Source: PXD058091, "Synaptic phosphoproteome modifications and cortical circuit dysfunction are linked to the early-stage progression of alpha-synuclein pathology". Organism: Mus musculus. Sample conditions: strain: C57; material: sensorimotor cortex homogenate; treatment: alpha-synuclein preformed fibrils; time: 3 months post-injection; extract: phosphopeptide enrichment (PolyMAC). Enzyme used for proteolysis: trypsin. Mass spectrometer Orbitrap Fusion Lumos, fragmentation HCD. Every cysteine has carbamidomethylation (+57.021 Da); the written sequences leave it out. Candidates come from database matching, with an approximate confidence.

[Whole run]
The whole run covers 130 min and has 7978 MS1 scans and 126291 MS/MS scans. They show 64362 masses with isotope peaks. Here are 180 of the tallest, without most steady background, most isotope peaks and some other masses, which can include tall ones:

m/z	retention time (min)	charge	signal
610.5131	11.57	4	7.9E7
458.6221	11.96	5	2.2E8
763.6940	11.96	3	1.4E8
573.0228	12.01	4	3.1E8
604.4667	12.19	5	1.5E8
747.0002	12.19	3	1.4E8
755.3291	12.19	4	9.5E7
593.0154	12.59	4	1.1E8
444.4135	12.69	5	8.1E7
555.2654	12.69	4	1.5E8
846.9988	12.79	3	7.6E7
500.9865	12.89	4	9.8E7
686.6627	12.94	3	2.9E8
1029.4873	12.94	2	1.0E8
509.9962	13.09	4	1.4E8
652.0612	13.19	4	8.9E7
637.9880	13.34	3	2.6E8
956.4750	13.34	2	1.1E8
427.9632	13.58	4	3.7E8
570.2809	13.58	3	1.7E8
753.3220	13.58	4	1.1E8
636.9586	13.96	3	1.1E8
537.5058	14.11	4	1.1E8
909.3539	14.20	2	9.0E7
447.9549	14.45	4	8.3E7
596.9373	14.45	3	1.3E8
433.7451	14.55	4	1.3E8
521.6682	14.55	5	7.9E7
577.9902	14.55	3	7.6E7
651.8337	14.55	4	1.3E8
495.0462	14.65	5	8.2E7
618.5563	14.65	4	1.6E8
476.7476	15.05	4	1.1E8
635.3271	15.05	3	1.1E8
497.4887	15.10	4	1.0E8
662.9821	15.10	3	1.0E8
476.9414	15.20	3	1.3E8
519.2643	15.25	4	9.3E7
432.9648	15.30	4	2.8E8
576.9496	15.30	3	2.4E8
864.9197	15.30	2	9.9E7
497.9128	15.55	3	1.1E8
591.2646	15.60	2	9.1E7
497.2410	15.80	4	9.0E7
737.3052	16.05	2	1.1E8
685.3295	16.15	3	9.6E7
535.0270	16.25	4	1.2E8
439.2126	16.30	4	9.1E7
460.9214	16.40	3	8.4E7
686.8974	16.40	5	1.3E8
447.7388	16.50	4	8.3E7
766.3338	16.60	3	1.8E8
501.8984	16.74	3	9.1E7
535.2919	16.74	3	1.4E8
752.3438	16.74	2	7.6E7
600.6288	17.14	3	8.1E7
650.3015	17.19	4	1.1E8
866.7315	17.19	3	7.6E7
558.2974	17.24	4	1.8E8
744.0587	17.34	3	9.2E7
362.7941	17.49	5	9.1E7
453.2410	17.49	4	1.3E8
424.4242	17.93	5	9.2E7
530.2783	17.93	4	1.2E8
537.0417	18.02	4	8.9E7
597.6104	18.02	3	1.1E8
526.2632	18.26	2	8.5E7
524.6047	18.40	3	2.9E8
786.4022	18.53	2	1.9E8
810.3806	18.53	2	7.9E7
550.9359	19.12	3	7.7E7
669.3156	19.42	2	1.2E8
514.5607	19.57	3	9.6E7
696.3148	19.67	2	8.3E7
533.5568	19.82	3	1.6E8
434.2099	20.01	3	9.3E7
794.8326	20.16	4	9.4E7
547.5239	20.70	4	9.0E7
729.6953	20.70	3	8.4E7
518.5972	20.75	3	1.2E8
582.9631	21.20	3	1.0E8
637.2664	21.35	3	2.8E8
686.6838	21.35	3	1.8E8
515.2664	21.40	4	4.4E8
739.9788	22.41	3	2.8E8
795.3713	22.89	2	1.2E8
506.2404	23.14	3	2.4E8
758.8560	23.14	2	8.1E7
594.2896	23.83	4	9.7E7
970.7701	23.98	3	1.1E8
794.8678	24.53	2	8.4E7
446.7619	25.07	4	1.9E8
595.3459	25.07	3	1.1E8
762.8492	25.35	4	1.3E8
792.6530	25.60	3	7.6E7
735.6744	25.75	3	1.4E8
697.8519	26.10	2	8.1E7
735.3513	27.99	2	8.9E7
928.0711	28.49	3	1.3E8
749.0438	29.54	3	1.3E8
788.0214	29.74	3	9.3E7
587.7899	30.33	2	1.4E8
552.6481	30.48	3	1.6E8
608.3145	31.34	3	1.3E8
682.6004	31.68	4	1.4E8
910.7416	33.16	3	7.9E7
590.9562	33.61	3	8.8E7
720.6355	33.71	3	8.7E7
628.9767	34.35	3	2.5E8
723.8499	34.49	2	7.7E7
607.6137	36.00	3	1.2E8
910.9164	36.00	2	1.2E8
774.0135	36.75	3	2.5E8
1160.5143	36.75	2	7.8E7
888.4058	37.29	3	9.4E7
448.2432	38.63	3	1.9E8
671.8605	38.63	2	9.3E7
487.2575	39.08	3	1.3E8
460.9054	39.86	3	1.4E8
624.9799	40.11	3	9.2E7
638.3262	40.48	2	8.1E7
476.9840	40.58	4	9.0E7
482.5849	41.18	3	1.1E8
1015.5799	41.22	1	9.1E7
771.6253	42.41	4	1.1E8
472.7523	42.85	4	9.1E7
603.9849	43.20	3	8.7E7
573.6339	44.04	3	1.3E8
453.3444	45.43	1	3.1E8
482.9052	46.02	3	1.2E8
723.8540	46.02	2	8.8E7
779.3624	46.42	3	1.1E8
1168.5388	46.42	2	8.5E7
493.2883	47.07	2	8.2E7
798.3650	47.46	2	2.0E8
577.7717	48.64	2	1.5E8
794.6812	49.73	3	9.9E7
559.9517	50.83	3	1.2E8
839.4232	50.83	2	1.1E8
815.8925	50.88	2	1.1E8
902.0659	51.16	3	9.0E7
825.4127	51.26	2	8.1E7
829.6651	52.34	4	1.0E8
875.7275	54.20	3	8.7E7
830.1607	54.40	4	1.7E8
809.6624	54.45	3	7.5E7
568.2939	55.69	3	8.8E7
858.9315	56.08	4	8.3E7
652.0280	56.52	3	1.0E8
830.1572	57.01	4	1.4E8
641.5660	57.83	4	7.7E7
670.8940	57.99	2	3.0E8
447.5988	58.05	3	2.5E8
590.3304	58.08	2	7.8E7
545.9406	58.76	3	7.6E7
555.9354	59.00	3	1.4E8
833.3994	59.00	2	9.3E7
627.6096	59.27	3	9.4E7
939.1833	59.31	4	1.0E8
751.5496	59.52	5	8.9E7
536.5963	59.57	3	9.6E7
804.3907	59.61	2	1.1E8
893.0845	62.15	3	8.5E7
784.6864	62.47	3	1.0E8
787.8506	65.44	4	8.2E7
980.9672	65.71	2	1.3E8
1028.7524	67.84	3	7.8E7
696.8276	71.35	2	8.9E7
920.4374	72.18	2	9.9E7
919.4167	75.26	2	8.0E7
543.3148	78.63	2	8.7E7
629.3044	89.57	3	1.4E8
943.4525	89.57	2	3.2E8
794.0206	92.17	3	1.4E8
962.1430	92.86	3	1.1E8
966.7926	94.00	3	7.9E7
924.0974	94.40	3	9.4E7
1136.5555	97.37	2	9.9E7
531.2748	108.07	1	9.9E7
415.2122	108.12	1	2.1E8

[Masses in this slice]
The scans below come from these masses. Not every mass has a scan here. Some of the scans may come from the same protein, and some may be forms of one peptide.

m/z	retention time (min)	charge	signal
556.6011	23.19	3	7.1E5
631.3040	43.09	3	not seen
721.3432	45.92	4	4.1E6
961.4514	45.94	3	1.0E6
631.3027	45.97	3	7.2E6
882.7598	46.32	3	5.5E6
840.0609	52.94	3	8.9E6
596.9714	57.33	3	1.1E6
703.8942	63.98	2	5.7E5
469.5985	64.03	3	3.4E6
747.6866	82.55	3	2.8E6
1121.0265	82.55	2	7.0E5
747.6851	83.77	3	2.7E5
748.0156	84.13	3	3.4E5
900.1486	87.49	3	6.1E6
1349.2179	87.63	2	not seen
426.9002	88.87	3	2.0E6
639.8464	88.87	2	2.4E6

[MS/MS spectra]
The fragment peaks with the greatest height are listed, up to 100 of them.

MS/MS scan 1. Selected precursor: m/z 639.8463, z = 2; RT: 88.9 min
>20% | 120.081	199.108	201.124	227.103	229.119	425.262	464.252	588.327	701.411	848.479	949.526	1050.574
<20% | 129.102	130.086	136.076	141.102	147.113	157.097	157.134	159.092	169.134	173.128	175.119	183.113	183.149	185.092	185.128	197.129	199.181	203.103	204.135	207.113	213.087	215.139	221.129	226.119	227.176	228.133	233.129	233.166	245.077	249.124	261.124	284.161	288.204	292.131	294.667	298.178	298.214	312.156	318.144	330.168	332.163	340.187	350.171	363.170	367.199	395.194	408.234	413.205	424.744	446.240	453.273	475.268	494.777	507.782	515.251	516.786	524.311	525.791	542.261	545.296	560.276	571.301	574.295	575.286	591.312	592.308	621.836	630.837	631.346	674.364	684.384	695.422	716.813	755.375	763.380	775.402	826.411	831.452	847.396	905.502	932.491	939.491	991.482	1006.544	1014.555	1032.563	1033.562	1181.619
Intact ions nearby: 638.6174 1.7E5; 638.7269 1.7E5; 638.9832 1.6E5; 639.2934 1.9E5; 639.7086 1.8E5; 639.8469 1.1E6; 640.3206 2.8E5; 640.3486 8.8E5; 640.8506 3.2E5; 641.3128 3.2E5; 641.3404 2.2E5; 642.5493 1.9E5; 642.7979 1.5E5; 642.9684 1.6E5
Proposed peptide: DLTTFLYHLR - confident
Peak assignments:
immonium F: 120.08
immonium Y: 136.08
y1: 175.12
int TT-H2O: 185.09
int LT-H2O: 197.13
a2: 201.12
int TT: 203.10
int LT: 215.14
int TF-CO: 221.13
b2: 229.12
int TF: 249.12
y2: 288.20
b3-H2O: 312.16
b3: 330.17
int TTF-H2O: 332.16
int TTF: 350.17
y3-NH3: 408.23
b4-H2O: 413.21
y6^2+: 424.74
y3: 425.26
y7^2+: 475.27
y8-H2O^2+: 516.79
y8^2+: 525.79
b5-H2O: 560.28
y4-NH3: 571.30
y4: 588.33
parent-H2O^2+: 630.84
y5-NH3: 684.38
y5: 701.41
y6-NH3: 831.45
y6: 848.48
y7: 949.53
b8: 991.48
y8-H2O: 1032.56
y8: 1050.57

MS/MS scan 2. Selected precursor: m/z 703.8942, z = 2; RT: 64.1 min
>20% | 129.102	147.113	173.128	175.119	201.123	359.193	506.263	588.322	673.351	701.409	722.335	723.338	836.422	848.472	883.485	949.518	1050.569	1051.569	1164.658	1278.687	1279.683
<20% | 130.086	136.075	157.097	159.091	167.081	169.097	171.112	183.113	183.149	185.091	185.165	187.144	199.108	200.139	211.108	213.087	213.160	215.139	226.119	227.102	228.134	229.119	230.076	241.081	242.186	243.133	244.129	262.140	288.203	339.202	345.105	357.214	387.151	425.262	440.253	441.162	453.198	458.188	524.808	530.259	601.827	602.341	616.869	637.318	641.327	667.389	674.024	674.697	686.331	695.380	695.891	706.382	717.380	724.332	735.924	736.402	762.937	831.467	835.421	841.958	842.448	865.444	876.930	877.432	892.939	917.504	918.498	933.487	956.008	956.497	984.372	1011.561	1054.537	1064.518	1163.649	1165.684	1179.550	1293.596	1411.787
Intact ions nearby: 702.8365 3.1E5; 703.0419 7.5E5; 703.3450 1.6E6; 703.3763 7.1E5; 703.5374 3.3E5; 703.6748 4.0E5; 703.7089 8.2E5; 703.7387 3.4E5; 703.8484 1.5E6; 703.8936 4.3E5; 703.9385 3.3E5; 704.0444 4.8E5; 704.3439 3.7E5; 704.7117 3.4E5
Relative to scan 1, the neutral mass is about 128.10 Da heavier. Recurring here: that scan's y1, y2, y3, y4, y5, y6, y7 and y8. Shifted by that mass: that scan's b2 to 357.21 (b3 here).
Proposed peptide: KDLTTFLYHLR - confident
Peak assignments:
immonium Y: 136.08
y1: 175.12
b2-H2O: 226.12
b2-NH3: 227.10
b2: 244.13
y2: 288.20
b3-H2O: 339.20
b3: 357.21
y3: 425.26
b4-H2O: 440.25
y4: 588.32
parent-NH3^2+: 695.38
y5: 701.41
b6: 706.38
y6: 848.47
y7: 949.52
y8: 1050.57
y8 M+1: 1051.57
y9: 1163.65
y9 M+1: 1164.66
y10: 1278.69
y10 M+1: 1279.68

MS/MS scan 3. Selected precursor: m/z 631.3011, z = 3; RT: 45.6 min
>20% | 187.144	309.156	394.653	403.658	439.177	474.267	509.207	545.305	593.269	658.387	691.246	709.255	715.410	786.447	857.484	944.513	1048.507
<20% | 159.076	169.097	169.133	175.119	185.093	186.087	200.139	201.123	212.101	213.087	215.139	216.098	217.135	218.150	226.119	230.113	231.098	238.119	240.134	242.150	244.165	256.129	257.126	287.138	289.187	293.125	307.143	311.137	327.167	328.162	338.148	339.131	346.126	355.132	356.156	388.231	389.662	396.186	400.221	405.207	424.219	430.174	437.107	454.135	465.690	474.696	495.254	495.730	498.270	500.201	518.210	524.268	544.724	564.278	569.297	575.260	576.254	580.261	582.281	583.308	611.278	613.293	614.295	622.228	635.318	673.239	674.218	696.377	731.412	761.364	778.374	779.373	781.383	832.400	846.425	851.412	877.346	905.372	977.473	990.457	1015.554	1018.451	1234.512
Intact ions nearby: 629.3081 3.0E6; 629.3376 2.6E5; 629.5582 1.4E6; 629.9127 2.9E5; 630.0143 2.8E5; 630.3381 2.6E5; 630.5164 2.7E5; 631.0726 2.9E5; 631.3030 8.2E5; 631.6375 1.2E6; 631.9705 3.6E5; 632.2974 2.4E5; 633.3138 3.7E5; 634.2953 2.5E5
Proposed peptide: QSS[+79.9663]APASPAASAAGLAGQAAK - likely; QS[+79.9663]SAPASPAASAAGLAGQAAK - unlikely
The site of the modification is ambiguous.
Peak assignments, taking the likeliest candidate:
int AS: 159.08
int AP: 169.10
int SP: 185.09
int GQ: 186.09
y2-H2O: 200.14
y2-NH3: 201.12
int AAS-H2O: 212.10
b2: 216.10
y2: 218.15
int AAS: 230.11
int PAS-H2O: 238.12
int APA: 240.13
int AGL: 242.15
int PAS: 256.13
int AGQ: 257.13
y3: 289.19
int APAS: 327.17
int AGQA: 328.16
b4-H3PO4: 356.16
y4-NH3: 400.22
int PASPA: 424.22
b4-NH3: 437.11
b4: 454.14
y5: 474.27
int PASPAA: 495.25
y6: 545.31
b7-H3PO4: 611.28
b6: 622.23
y7: 658.39
b7-H2O: 691.25
b7: 709.26
y8: 715.41
b9-H3PO4: 779.37
y9: 786.45
y10: 857.48
b9: 877.35
y11: 944.51
y12: 1015.55
b14: 1234.51

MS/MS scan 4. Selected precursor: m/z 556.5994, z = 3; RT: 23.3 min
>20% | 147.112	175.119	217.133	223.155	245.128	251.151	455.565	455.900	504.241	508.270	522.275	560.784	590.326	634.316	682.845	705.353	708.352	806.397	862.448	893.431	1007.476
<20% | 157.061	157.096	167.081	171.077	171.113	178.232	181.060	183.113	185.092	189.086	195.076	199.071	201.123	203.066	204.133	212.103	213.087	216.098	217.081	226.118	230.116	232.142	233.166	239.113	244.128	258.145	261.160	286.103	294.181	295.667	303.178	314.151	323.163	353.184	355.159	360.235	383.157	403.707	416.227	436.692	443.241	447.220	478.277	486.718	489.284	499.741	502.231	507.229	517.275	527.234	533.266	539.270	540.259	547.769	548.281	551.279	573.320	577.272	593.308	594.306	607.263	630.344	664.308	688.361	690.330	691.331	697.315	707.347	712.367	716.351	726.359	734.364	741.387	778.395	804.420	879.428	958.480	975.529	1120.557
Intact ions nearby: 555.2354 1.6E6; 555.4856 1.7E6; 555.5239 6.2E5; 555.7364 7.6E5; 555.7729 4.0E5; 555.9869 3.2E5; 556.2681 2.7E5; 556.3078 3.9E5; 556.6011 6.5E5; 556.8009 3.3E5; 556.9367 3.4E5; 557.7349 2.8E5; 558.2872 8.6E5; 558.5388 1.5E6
Proposed peptide: ESSPFINSTDTEKGR - confident
Peak assignments:
y1: 175.12
a2: 189.09
b2-H2O: 199.07
b2: 217.08
y2: 232.14
b3-H2O: 286.10
y5^2+: 295.67
y6^2+: 353.18
y3: 360.24
b4-H2O: 383.16
y7^2+: 403.71
y8^2+: 447.22
y12^3+: 455.57
y12^3+ M+1: 455.90
y4: 489.28
y9^2+: 504.24
y10^2+: 560.78
y5: 590.33
y11^2+: 634.32
y12^2+: 682.85
y6: 705.35
y13^2+: 726.36
y7: 806.40
y8: 893.43
y9: 1007.48
y10: 1120.56

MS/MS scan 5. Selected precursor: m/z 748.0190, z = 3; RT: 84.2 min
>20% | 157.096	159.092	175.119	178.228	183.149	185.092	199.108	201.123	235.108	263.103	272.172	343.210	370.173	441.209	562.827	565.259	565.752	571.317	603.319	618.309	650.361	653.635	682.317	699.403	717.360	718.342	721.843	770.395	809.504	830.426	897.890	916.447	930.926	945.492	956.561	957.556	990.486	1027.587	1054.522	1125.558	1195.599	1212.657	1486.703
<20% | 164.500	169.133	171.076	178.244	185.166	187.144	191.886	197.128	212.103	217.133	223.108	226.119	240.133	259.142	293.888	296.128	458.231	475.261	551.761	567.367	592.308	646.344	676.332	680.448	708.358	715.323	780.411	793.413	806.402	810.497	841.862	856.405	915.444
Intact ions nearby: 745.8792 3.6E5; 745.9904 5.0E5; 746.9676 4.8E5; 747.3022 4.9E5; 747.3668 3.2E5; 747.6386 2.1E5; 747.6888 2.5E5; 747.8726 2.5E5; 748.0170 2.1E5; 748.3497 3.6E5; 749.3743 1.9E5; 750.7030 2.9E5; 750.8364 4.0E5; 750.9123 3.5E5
Proposed peptide: DFFSMKPEWENLNQSNVR selected as M+1 - likely
Peak assignments:
immonium W: 159.09
y1: 175.12
a2: 235.11
b2: 263.10
y4-NH3: 458.23
y4: 475.26
y5: 603.32
y6: 717.36
y15^2+: 916.45

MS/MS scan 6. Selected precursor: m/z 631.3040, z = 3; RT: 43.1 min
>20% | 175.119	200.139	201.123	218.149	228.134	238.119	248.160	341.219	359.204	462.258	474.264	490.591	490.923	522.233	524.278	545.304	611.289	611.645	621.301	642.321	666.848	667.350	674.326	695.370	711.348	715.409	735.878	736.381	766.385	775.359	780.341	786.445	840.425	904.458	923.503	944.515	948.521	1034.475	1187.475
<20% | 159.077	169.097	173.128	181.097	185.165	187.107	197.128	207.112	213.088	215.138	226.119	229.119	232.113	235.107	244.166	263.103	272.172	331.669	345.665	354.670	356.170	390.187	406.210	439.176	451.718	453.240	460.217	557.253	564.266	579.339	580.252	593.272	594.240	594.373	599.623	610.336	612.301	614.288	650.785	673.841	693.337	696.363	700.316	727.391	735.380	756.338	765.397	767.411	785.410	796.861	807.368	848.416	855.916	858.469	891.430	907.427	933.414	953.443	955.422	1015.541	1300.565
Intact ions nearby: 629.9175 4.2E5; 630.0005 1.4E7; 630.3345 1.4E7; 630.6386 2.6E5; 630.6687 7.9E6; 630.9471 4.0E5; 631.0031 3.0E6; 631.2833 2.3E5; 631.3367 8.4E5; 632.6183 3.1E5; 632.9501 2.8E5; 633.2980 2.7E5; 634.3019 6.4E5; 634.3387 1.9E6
Proposed peptide: QSSAPAS[+79.9663]PAASAAGLAGQAAK - possible; QSS[+79.9663]APASPAASAAGLAGQAAK - unlikely; QS[+79.9663]SAPASPAASAAGLAGQAAK - unlikely
The site of the modification is ambiguous.
Peak assignments, taking the likeliest candidate:
y2-H2O: 200.14
y2-NH3: 201.12
y2: 218.15
y5: 474.26
y6: 545.30
y16^2+: 711.35
y8: 715.41
y9: 786.45
y11: 944.52
y12: 1015.54

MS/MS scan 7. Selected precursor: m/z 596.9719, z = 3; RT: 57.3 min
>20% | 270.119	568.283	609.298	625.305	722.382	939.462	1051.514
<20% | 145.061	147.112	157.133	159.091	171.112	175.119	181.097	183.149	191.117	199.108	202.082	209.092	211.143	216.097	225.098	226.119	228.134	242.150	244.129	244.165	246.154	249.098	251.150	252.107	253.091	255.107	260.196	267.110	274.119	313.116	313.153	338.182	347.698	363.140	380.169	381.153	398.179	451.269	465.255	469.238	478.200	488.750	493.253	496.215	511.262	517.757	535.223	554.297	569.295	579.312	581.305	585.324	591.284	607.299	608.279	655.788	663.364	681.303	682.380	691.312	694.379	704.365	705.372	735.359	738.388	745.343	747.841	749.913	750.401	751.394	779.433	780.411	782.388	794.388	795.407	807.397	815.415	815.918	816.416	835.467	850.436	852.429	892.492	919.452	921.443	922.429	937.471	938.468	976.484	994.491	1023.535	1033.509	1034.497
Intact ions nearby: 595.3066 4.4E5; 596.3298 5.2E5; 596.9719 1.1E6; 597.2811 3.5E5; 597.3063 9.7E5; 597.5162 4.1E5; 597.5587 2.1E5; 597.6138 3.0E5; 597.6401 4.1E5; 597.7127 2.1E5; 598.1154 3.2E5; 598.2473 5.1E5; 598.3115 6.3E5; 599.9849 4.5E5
Proposed peptide: DGVSHLIQSGGLGGLQHN - confident
Peak assignments:
a2: 145.06
int GL: 171.11
int SGG: 202.08
int QS: 216.10
int SH: 225.10
int GGL: 228.13
int IQ: 242.15
a3: 244.13
int HL: 251.15
y2-H2O: 252.11
y2-NH3: 253.09
y2: 270.12
y6^2+: 313.15
int SHL: 338.18
y3-H2O: 380.17
y3-NH3: 381.15
y3: 398.18
int SHLI: 451.27
b9^2+: 469.24
b5-H2O: 478.20
b10-H2O^2+: 488.75
y4-H2O: 493.25
b5: 496.22
y4: 511.26
y5: 568.28
a6: 581.31
y6-NH3: 608.28
b6: 609.30
y6: 625.31
b7-H2O: 704.37
b7: 722.38
y7: 738.39
b16-H2O^2+: 751.39
y8: 795.41
b8: 850.44
y9: 852.43
b9-H2O: 919.45
y10-H2O: 921.44
y10-NH3: 922.43
b9: 937.47
b9 M+1: 938.47
y10: 939.46
b10-H2O: 976.48
b10: 994.49
b11-H2O: 1033.51
b11-NH3: 1034.50
b11: 1051.51

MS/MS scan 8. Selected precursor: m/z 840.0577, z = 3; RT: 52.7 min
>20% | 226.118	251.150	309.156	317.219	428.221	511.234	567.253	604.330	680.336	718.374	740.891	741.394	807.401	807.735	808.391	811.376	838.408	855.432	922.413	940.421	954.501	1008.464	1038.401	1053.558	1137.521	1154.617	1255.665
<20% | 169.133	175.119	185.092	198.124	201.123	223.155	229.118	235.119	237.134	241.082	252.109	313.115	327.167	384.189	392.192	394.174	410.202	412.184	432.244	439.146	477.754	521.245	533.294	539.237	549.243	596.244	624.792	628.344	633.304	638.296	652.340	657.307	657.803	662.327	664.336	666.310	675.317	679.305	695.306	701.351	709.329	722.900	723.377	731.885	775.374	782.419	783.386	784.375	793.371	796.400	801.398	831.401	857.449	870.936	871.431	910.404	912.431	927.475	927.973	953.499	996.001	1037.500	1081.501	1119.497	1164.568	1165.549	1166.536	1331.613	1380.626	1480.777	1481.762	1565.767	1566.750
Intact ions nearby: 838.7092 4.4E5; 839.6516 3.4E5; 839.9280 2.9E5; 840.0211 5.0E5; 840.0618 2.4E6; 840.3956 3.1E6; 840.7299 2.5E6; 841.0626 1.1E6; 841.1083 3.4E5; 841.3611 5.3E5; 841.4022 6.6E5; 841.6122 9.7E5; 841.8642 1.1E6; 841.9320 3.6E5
Proposed peptide: S[+79.9663]SSSVHLMEPQTTVVHNATDGIK - possible; SS[+79.9663]SSVHLMEPQTTVVHNATDGIK - unlikely; SSS[+79.9663]SVHLMEPQTTVVHNATDGIK - unlikely; SSSS[+79.9663]VHLMEPQTTVVHNATDGIK - unlikely
The site of the modification is ambiguous.
Peak assignments, taking the likeliest candidate:
int PQ-CO: 198.12
int TV: 201.12
int HL-CO: 223.16
int PQ: 226.12
int VH: 237.13
int HL: 251.15
int HN: 252.11
int PQT-H2O: 309.16
y3: 317.22
int PQT: 327.17
y8^2+: 428.22
y4: 432.24
y9^2+: 477.75
int HLME: 511.23
y5: 533.29
b6-H3PO4: 567.25
y6: 604.33
b7-H3PO4: 680.34
y7-NH3: 701.35
y7: 718.37
y14-H2O^2+: 731.89
y14^2+: 740.89
y14^2+ M+1: 741.39
b15-H3PO4^2+: 783.39
y15-H2O^2+: 796.40
parent-H3PO4^3+: 807.40
parent-H3PO4^3+ M+1: 807.74
b8-H3PO4: 811.38
y8-NH3: 838.41
y8: 855.43
y16^2+: 870.94
y16^2+ M+1: 871.43
y17^2+: 927.48
y17^2+ M+1: 927.97
b9-H3PO4: 940.42
y9: 954.50
y18^2+: 996.00
b9: 1038.40
y11: 1154.62
y12: 1255.67
y14: 1480.78
b15-H3PO4: 1565.77

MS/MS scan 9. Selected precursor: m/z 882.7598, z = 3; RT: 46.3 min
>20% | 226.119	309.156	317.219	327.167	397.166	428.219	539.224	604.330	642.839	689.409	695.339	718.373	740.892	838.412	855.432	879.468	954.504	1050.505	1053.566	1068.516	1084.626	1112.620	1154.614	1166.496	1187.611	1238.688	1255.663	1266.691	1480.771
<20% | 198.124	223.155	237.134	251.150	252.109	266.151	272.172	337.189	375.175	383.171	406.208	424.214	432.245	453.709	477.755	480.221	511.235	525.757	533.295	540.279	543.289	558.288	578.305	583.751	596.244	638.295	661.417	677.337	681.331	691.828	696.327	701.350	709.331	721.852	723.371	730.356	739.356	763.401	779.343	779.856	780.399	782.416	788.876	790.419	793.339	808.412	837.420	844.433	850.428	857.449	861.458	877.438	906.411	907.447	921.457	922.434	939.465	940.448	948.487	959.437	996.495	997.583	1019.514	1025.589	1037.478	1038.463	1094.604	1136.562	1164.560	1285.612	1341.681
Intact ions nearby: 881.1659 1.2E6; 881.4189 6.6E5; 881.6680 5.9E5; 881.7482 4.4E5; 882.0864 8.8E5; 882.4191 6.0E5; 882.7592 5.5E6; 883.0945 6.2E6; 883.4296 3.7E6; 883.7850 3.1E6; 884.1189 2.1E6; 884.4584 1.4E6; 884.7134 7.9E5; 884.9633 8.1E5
Proposed peptide: KS[+79.9663]SSSVHLMEPQTTVVHNATDGIK - possible; KSSSS[+79.9663]VHLMEPQTTVVHNATDGIK - unlikely; KSSS[+79.9663]SVHLMEPQTTVVHNATDGIK - unlikely; KSS[+79.9663]SSVHLMEPQTTVVHNATDGIK - unlikely
The site of the modification is ambiguous.
Peak assignments, taking the likeliest candidate:
b2-H3PO4: 198.12
int HL-CO: 223.16
int PQ: 226.12
int VH: 237.13
int HL: 251.15
int HN: 252.11
int PQT-H2O: 309.16
y3: 317.22
int PQT: 327.17
b7^2+: 397.17
y8^2+: 428.22
y4: 432.25
b8^2+: 453.71
y9^2+: 477.76
int HLME: 511.24
y5: 533.30
b6-H3PO4: 558.29
b10^2+: 583.75
y6: 604.33
b7-H3PO4: 695.34
y7-NH3: 701.35
y7: 718.37
y14^2+: 740.89
y8-H2O: 837.42
y8-NH3: 838.41
y8: 855.43
b8: 906.41
b9-H3PO4: 939.47
y9: 954.50
y10: 1053.57
b10-H3PO4: 1068.52
y11: 1154.61
b10: 1166.50
y12: 1255.66
y14: 1480.77

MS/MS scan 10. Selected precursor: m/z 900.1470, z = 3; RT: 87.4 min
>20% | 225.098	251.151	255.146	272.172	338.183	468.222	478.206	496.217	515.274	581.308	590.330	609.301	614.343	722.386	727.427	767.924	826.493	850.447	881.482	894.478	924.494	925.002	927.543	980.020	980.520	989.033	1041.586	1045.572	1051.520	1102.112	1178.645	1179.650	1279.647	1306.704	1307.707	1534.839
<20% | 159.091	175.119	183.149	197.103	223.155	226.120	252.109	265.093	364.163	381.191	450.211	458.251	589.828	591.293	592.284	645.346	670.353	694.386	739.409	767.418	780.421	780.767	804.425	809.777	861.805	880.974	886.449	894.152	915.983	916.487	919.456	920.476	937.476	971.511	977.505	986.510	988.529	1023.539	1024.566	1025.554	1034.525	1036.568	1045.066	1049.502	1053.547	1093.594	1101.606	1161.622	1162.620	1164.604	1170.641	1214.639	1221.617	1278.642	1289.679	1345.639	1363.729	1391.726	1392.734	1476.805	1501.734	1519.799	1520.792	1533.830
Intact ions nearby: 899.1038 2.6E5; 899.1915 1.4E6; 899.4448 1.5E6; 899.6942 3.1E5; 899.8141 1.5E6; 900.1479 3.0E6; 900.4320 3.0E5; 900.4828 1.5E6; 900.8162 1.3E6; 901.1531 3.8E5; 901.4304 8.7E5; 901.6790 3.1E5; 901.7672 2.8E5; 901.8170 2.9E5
Proposed peptide: DGVSHLIQSGGLGGLQHNTVLVGWPR selected as M+1 - probable
Peak assignments:
immonium W: 159.09
y1: 175.12
int SH-CO: 197.10
int HL-CO: 223.16
int SH: 225.10
int HL: 251.15
int HN: 252.11
y2-NH3: 255.15
y2: 272.17
int SHL: 338.18
int GVSH: 381.19
y3: 458.25
a5: 468.22
b5-H2O: 478.21
b5: 496.22
y4: 515.27
y10-NH3^2+: 581.31
y10^2+: 589.83
y10^2+ M+1: 590.33
b6-H2O: 591.29
b6: 609.30
y5: 614.34
y11-NH3^2+: 645.35
a7: 694.39
b7: 722.39
y6: 727.43
y14^2+: 767.42
y14^2+ M+1: 767.92
y7: 826.49
b8: 850.45
y17^2+: 880.97
y17^2+ M+1: 881.48
y18-NH3^2+: 915.98
y18-NH3^2+ M+1: 916.49
b9-H2O: 919.46
y18^2+: 924.49
y18^2+ M+1: 925.00
y8: 927.54
b9: 937.48
b20-NH3^2+: 977.51
y19-NH3^2+: 980.02
y19-NH3^2+ M+1: 980.52
y19^2+: 988.53
y19^2+ M+1: 989.03
y9-NH3: 1024.57
y20-NH3^2+: 1036.57
y9: 1041.59
y20^2+: 1045.07
y20^2+ M+1: 1045.57
b11: 1051.52
y21^2+: 1101.61
y21^2+ M+1: 1102.11
y10-NH3: 1161.62
y10-NH3 M+1: 1162.62
b12: 1164.60
y10: 1178.65
y10 M+1: 1179.65
b13: 1221.62
b14: 1278.64
b14 M+1: 1279.65
y11-NH3: 1289.68
y11: 1306.70
y11 M+1: 1307.71
a15: 1363.73
b15: 1391.73
b15 M+1: 1392.73
y13: 1476.81
b16: 1519.80
b16 M+1: 1520.79
y14: 1533.83
y14 M+1: 1534.84

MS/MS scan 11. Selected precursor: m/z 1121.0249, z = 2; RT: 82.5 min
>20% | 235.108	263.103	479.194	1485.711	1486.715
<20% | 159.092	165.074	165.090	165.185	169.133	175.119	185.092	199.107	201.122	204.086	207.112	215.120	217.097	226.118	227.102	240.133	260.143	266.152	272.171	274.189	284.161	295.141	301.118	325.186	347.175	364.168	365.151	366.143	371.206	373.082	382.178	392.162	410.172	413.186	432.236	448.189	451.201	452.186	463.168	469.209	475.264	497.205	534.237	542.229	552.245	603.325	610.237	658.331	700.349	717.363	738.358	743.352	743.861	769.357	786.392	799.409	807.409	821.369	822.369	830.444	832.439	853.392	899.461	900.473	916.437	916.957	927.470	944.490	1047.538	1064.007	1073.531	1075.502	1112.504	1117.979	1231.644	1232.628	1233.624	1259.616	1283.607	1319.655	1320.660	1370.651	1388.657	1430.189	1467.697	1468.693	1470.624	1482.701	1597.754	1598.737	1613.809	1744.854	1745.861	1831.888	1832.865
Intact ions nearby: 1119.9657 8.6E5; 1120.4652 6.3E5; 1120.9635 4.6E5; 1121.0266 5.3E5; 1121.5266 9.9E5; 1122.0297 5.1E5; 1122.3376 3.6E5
Proposed peptide: DFFSMKPEWENLNQSNVR - confident
Peak assignments:
immonium W: 159.09
y1: 175.12
int PE-CO: 199.11
int PE: 227.10
a2: 235.11
int MK: 260.14
b2: 263.10
y2: 274.19
int SMK: 347.18
y3-NH3: 371.21
a3: 382.18
b3-H2O: 392.16
b3: 410.17
int PEW: 413.19
a4: 469.21
y4: 475.26
b4-H2O: 479.19
b4: 497.21
int PEWE: 542.23
y5: 603.33
b5-H2O: 610.24
y6-NH3: 700.35
y6: 717.36
y12^2+: 743.35
int PEWENL: 769.36
y13^2+: 807.41
y7: 830.44
b7: 853.39
y15^2+: 916.44
y8-NH3: 927.47
y8: 944.49
y9: 1073.53
parent-NH3^2+: 1112.50
y10: 1259.62
y11-H2O: 1370.65
y11: 1388.66
y12-H2O: 1467.70
y12-NH3: 1468.69
y12: 1485.71
y12 M+1: 1486.72
y13: 1613.81
y14: 1744.85
y14 M+1: 1745.86
y15: 1831.89

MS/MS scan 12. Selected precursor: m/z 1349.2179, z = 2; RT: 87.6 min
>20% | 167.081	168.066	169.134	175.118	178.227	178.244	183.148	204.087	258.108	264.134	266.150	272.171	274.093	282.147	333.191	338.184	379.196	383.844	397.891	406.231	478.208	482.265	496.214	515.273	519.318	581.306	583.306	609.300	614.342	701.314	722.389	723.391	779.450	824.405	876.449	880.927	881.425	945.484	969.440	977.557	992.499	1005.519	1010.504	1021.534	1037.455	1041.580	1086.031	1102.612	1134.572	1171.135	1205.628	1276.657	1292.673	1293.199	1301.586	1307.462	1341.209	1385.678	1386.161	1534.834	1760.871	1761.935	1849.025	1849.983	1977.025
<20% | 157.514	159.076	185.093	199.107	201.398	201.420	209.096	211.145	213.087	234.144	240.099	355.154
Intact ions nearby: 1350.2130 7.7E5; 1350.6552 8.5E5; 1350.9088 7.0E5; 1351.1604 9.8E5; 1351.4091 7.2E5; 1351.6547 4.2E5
Against scan 7, the neutral mass is about 908.53 Da heavier. The peaks in common include that scan's b5, b6 and b7.
Proposed peptide: DGVSHLIQSGGLGGLQHNTVLVGWPR - probable
Peak assignments:
y1: 175.12
y2: 272.17
b5-H2O: 478.21
b5: 496.21
y4: 515.27
a6: 581.31
b6: 609.30
y5: 614.34
b7: 722.39
y9: 1041.58

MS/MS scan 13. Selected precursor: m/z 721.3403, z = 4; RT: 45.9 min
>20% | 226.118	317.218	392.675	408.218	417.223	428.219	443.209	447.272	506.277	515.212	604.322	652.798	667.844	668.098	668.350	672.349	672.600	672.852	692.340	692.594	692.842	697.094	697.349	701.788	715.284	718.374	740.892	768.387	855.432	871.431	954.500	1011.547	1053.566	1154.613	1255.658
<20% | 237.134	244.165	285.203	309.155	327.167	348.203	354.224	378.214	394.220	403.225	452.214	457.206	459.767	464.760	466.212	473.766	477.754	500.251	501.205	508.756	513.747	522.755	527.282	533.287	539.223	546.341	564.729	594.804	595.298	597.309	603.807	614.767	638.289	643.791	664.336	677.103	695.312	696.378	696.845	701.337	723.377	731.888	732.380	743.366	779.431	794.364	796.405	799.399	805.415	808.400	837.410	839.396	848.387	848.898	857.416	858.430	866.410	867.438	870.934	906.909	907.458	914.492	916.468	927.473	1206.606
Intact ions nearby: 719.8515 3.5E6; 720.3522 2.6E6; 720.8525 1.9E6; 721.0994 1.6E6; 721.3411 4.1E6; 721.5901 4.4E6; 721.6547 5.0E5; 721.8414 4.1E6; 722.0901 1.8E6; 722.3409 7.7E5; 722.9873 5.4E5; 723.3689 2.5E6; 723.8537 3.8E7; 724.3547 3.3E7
Proposed peptide: RKS[+79.9663]S[+79.9663]SSVHLMEPQTTVVHNATDGIK - unlikely; RKS[+79.9663]SS[+79.9663]SVHLMEPQTTVVHNATDGIK - unlikely; RKS[+79.9663]SSS[+79.9663]VHLMEPQTTVVHNATDGIK - unlikely; RKSS[+79.9663]S[+79.9663]SVHLMEPQTTVVHNATDGIK - unlikely
The site of the modification is ambiguous.
Peak assignments, taking the likeliest candidate:
b2: 285.20
int PQT-H2O: 309.16
y3: 317.22
int PQT: 327.17
b3-H3PO4: 354.22
y8^2+: 428.22
b8-H3PO4^2+: 466.21
y9^2+: 477.75
b9-H3PO4^2+: 522.76
y10^2+: 527.28
y5: 533.29
y6: 604.32
b11-H3PO4^2+: 652.80
y18^3+: 664.34
parent-H3PO4^4+: 696.85
parent-H3PO4^4+ M+1: 697.09
parent-H3PO4^4+ M+2: 697.35
y7-NH3: 701.34
b11^2+: 701.79
y7: 718.37
y14-H2O^2+: 731.89
y14-NH3^2+: 732.38
y14^2+: 740.89
b7-H3PO4: 794.36
y15-H2O^2+: 796.41
y15^2+: 805.42
y8-H2O: 837.41
y8: 855.43
y16^2+: 870.93
y16^2+ M+1: 871.43
y17^2+: 927.47
y9: 954.50
y10: 1053.57
y11: 1154.61
y12: 1255.66

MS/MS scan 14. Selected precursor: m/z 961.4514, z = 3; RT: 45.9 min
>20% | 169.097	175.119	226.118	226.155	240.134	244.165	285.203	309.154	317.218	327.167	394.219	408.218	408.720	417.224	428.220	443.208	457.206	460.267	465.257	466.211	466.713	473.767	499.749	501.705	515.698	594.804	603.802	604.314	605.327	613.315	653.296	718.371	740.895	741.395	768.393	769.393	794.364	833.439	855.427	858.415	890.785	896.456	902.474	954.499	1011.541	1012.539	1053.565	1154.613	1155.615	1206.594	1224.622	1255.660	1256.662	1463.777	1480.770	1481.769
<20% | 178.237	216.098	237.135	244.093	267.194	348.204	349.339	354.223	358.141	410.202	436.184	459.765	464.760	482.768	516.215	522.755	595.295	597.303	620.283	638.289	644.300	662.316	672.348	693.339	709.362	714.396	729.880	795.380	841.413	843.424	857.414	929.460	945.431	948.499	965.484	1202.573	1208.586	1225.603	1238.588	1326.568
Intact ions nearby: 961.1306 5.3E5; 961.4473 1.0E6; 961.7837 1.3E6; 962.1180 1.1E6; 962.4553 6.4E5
Proposed peptide: RKS[+79.9663]SSS[+79.9663]VHLMEPQTTVVHNATDGIK - unlikely; RKS[+79.9663]S[+79.9663]SSVHLMEPQTTVVHNATDGIK - unlikely; RKS[+79.9663]SS[+79.9663]SVHLMEPQTTVVHNATDGIK - unlikely; RKSS[+79.9663]SS[+79.9663]VHLMEPQTTVVHNATDGIK - unlikely
The site of the modification is ambiguous.
Peak assignments, taking the likeliest candidate:
b2-H2O: 267.19
b2: 285.20
int PQT-H2O: 309.15
y3: 317.22
int PQT: 327.17
b3-H3PO4: 354.22
int MEP: 358.14
y8^2+: 428.22
b8-H3PO4^2+: 466.21
b9-H3PO4^2+: 522.76
y7: 718.37
y14^2+: 740.90
y14^2+ M+1: 741.40
y8: 855.43
y9: 954.50
y10: 1053.57
y11: 1154.61
y11 M+1: 1155.62
y12: 1255.66
y12 M+1: 1256.66
y14: 1480.77
y14 M+1: 1481.77

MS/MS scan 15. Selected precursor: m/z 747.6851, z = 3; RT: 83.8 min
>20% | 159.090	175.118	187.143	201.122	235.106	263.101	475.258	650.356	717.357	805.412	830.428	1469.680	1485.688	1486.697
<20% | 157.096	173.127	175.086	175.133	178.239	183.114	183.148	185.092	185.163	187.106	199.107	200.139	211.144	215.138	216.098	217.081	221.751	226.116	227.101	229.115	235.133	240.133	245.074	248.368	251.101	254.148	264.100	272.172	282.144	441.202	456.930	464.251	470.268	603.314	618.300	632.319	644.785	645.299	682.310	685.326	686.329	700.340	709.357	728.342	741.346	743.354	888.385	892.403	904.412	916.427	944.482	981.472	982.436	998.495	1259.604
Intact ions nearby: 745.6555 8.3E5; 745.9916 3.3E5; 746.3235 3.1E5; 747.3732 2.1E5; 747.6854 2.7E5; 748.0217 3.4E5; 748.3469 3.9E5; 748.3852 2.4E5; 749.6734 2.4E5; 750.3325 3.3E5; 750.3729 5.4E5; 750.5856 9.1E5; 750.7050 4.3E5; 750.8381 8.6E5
Same neutral mass as scan 11, in a different charge state. The peaks in common include scan 11's y4, y5, y6, y8, y10, y12, y12^2+ and y15^2+.
Proposed peptide: DFFSMKPEWENLNQSNVR - confident
Peak assignments:
immonium W: 159.09
y1: 175.12
a2: 235.11
b2: 263.10
y4: 475.26
y5: 603.31
y6: 717.36
y12^2+: 743.35
y15^2+: 916.43
y8: 944.48
b8: 982.44
y10: 1259.60
y12: 1485.69
y12 M+1: 1486.70

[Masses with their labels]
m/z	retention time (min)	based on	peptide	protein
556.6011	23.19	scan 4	ESSPFINSTDTEKGR	Slc12a5
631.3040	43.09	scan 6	QSSAPAS[+79.9663]PAASAAGLAGQAAK (site uncertain)	Camk2g
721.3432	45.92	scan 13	RKS[+79.9663]S[+79.9663]SSVHLMEPQTTVVHNATDGIK (only a guess)	Camk2g, if the peptide is right
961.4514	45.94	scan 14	RKS[+79.9663]SSS[+79.9663]VHLMEPQTTVVHNATDGIK (only a guess)	Camk2g, if the peptide is right
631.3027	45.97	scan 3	QSS[+79.9663]APASPAASAAGLAGQAAK (site uncertain)	Camk2g
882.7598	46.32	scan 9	KS[+79.9663]SSSVHLMEPQTTVVHNATDGIK (site uncertain)	Camk2g
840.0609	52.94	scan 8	S[+79.9663]SSSVHLMEPQTTVVHNATDGIK (site uncertain)	Camk2g
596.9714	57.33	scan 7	DGVSHLIQSGGLGGLQHN	Slc12a5
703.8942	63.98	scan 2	KDLTTFLYHLR	Slc12a5
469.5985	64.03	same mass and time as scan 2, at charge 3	KDLTTFLYHLR	Slc12a5
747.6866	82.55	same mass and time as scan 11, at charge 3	DFFSMKPEWENLNQSNVR	Slc12a5
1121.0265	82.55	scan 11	DFFSMKPEWENLNQSNVR	Slc12a5
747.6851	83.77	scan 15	DFFSMKPEWENLNQSNVR	Slc12a5
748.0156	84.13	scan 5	DFFSMKPEWENLNQSNVR selected as M+1 (uncertain)	Slc12a5, if the peptide is right
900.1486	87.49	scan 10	DGVSHLIQSGGLGGLQHNTVLVGWPR selected as M+1	Slc12a5
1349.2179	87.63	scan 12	DGVSHLIQSGGLGGLQHNTVLVGWPR	Slc12a5
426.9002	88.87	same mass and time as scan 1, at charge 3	DLTTFLYHLR	Slc12a5
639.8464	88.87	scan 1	DLTTFLYHLR	Slc12a5

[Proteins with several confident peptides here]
- Scans 1, 2, 4, 7, 10, 11, 12 and 15: 6 peptides of Solute carrier family 12 member 5 (Slc12a5, Q91V14). These scans cover residues 47-61, 775-800, 896-906 and 1053-1070 of its 1138 residues. Scan 5 may belong here too.
- Scans 3, 6, 8 and 9: 3 peptides of Calcium/calmodulin-dependent protein kinase II gamma (Camk2g, A0A286YCB8). These scans cover residues 125-145 and 160-183 of its 224 residues. Scans 13 and 14 may belong here too.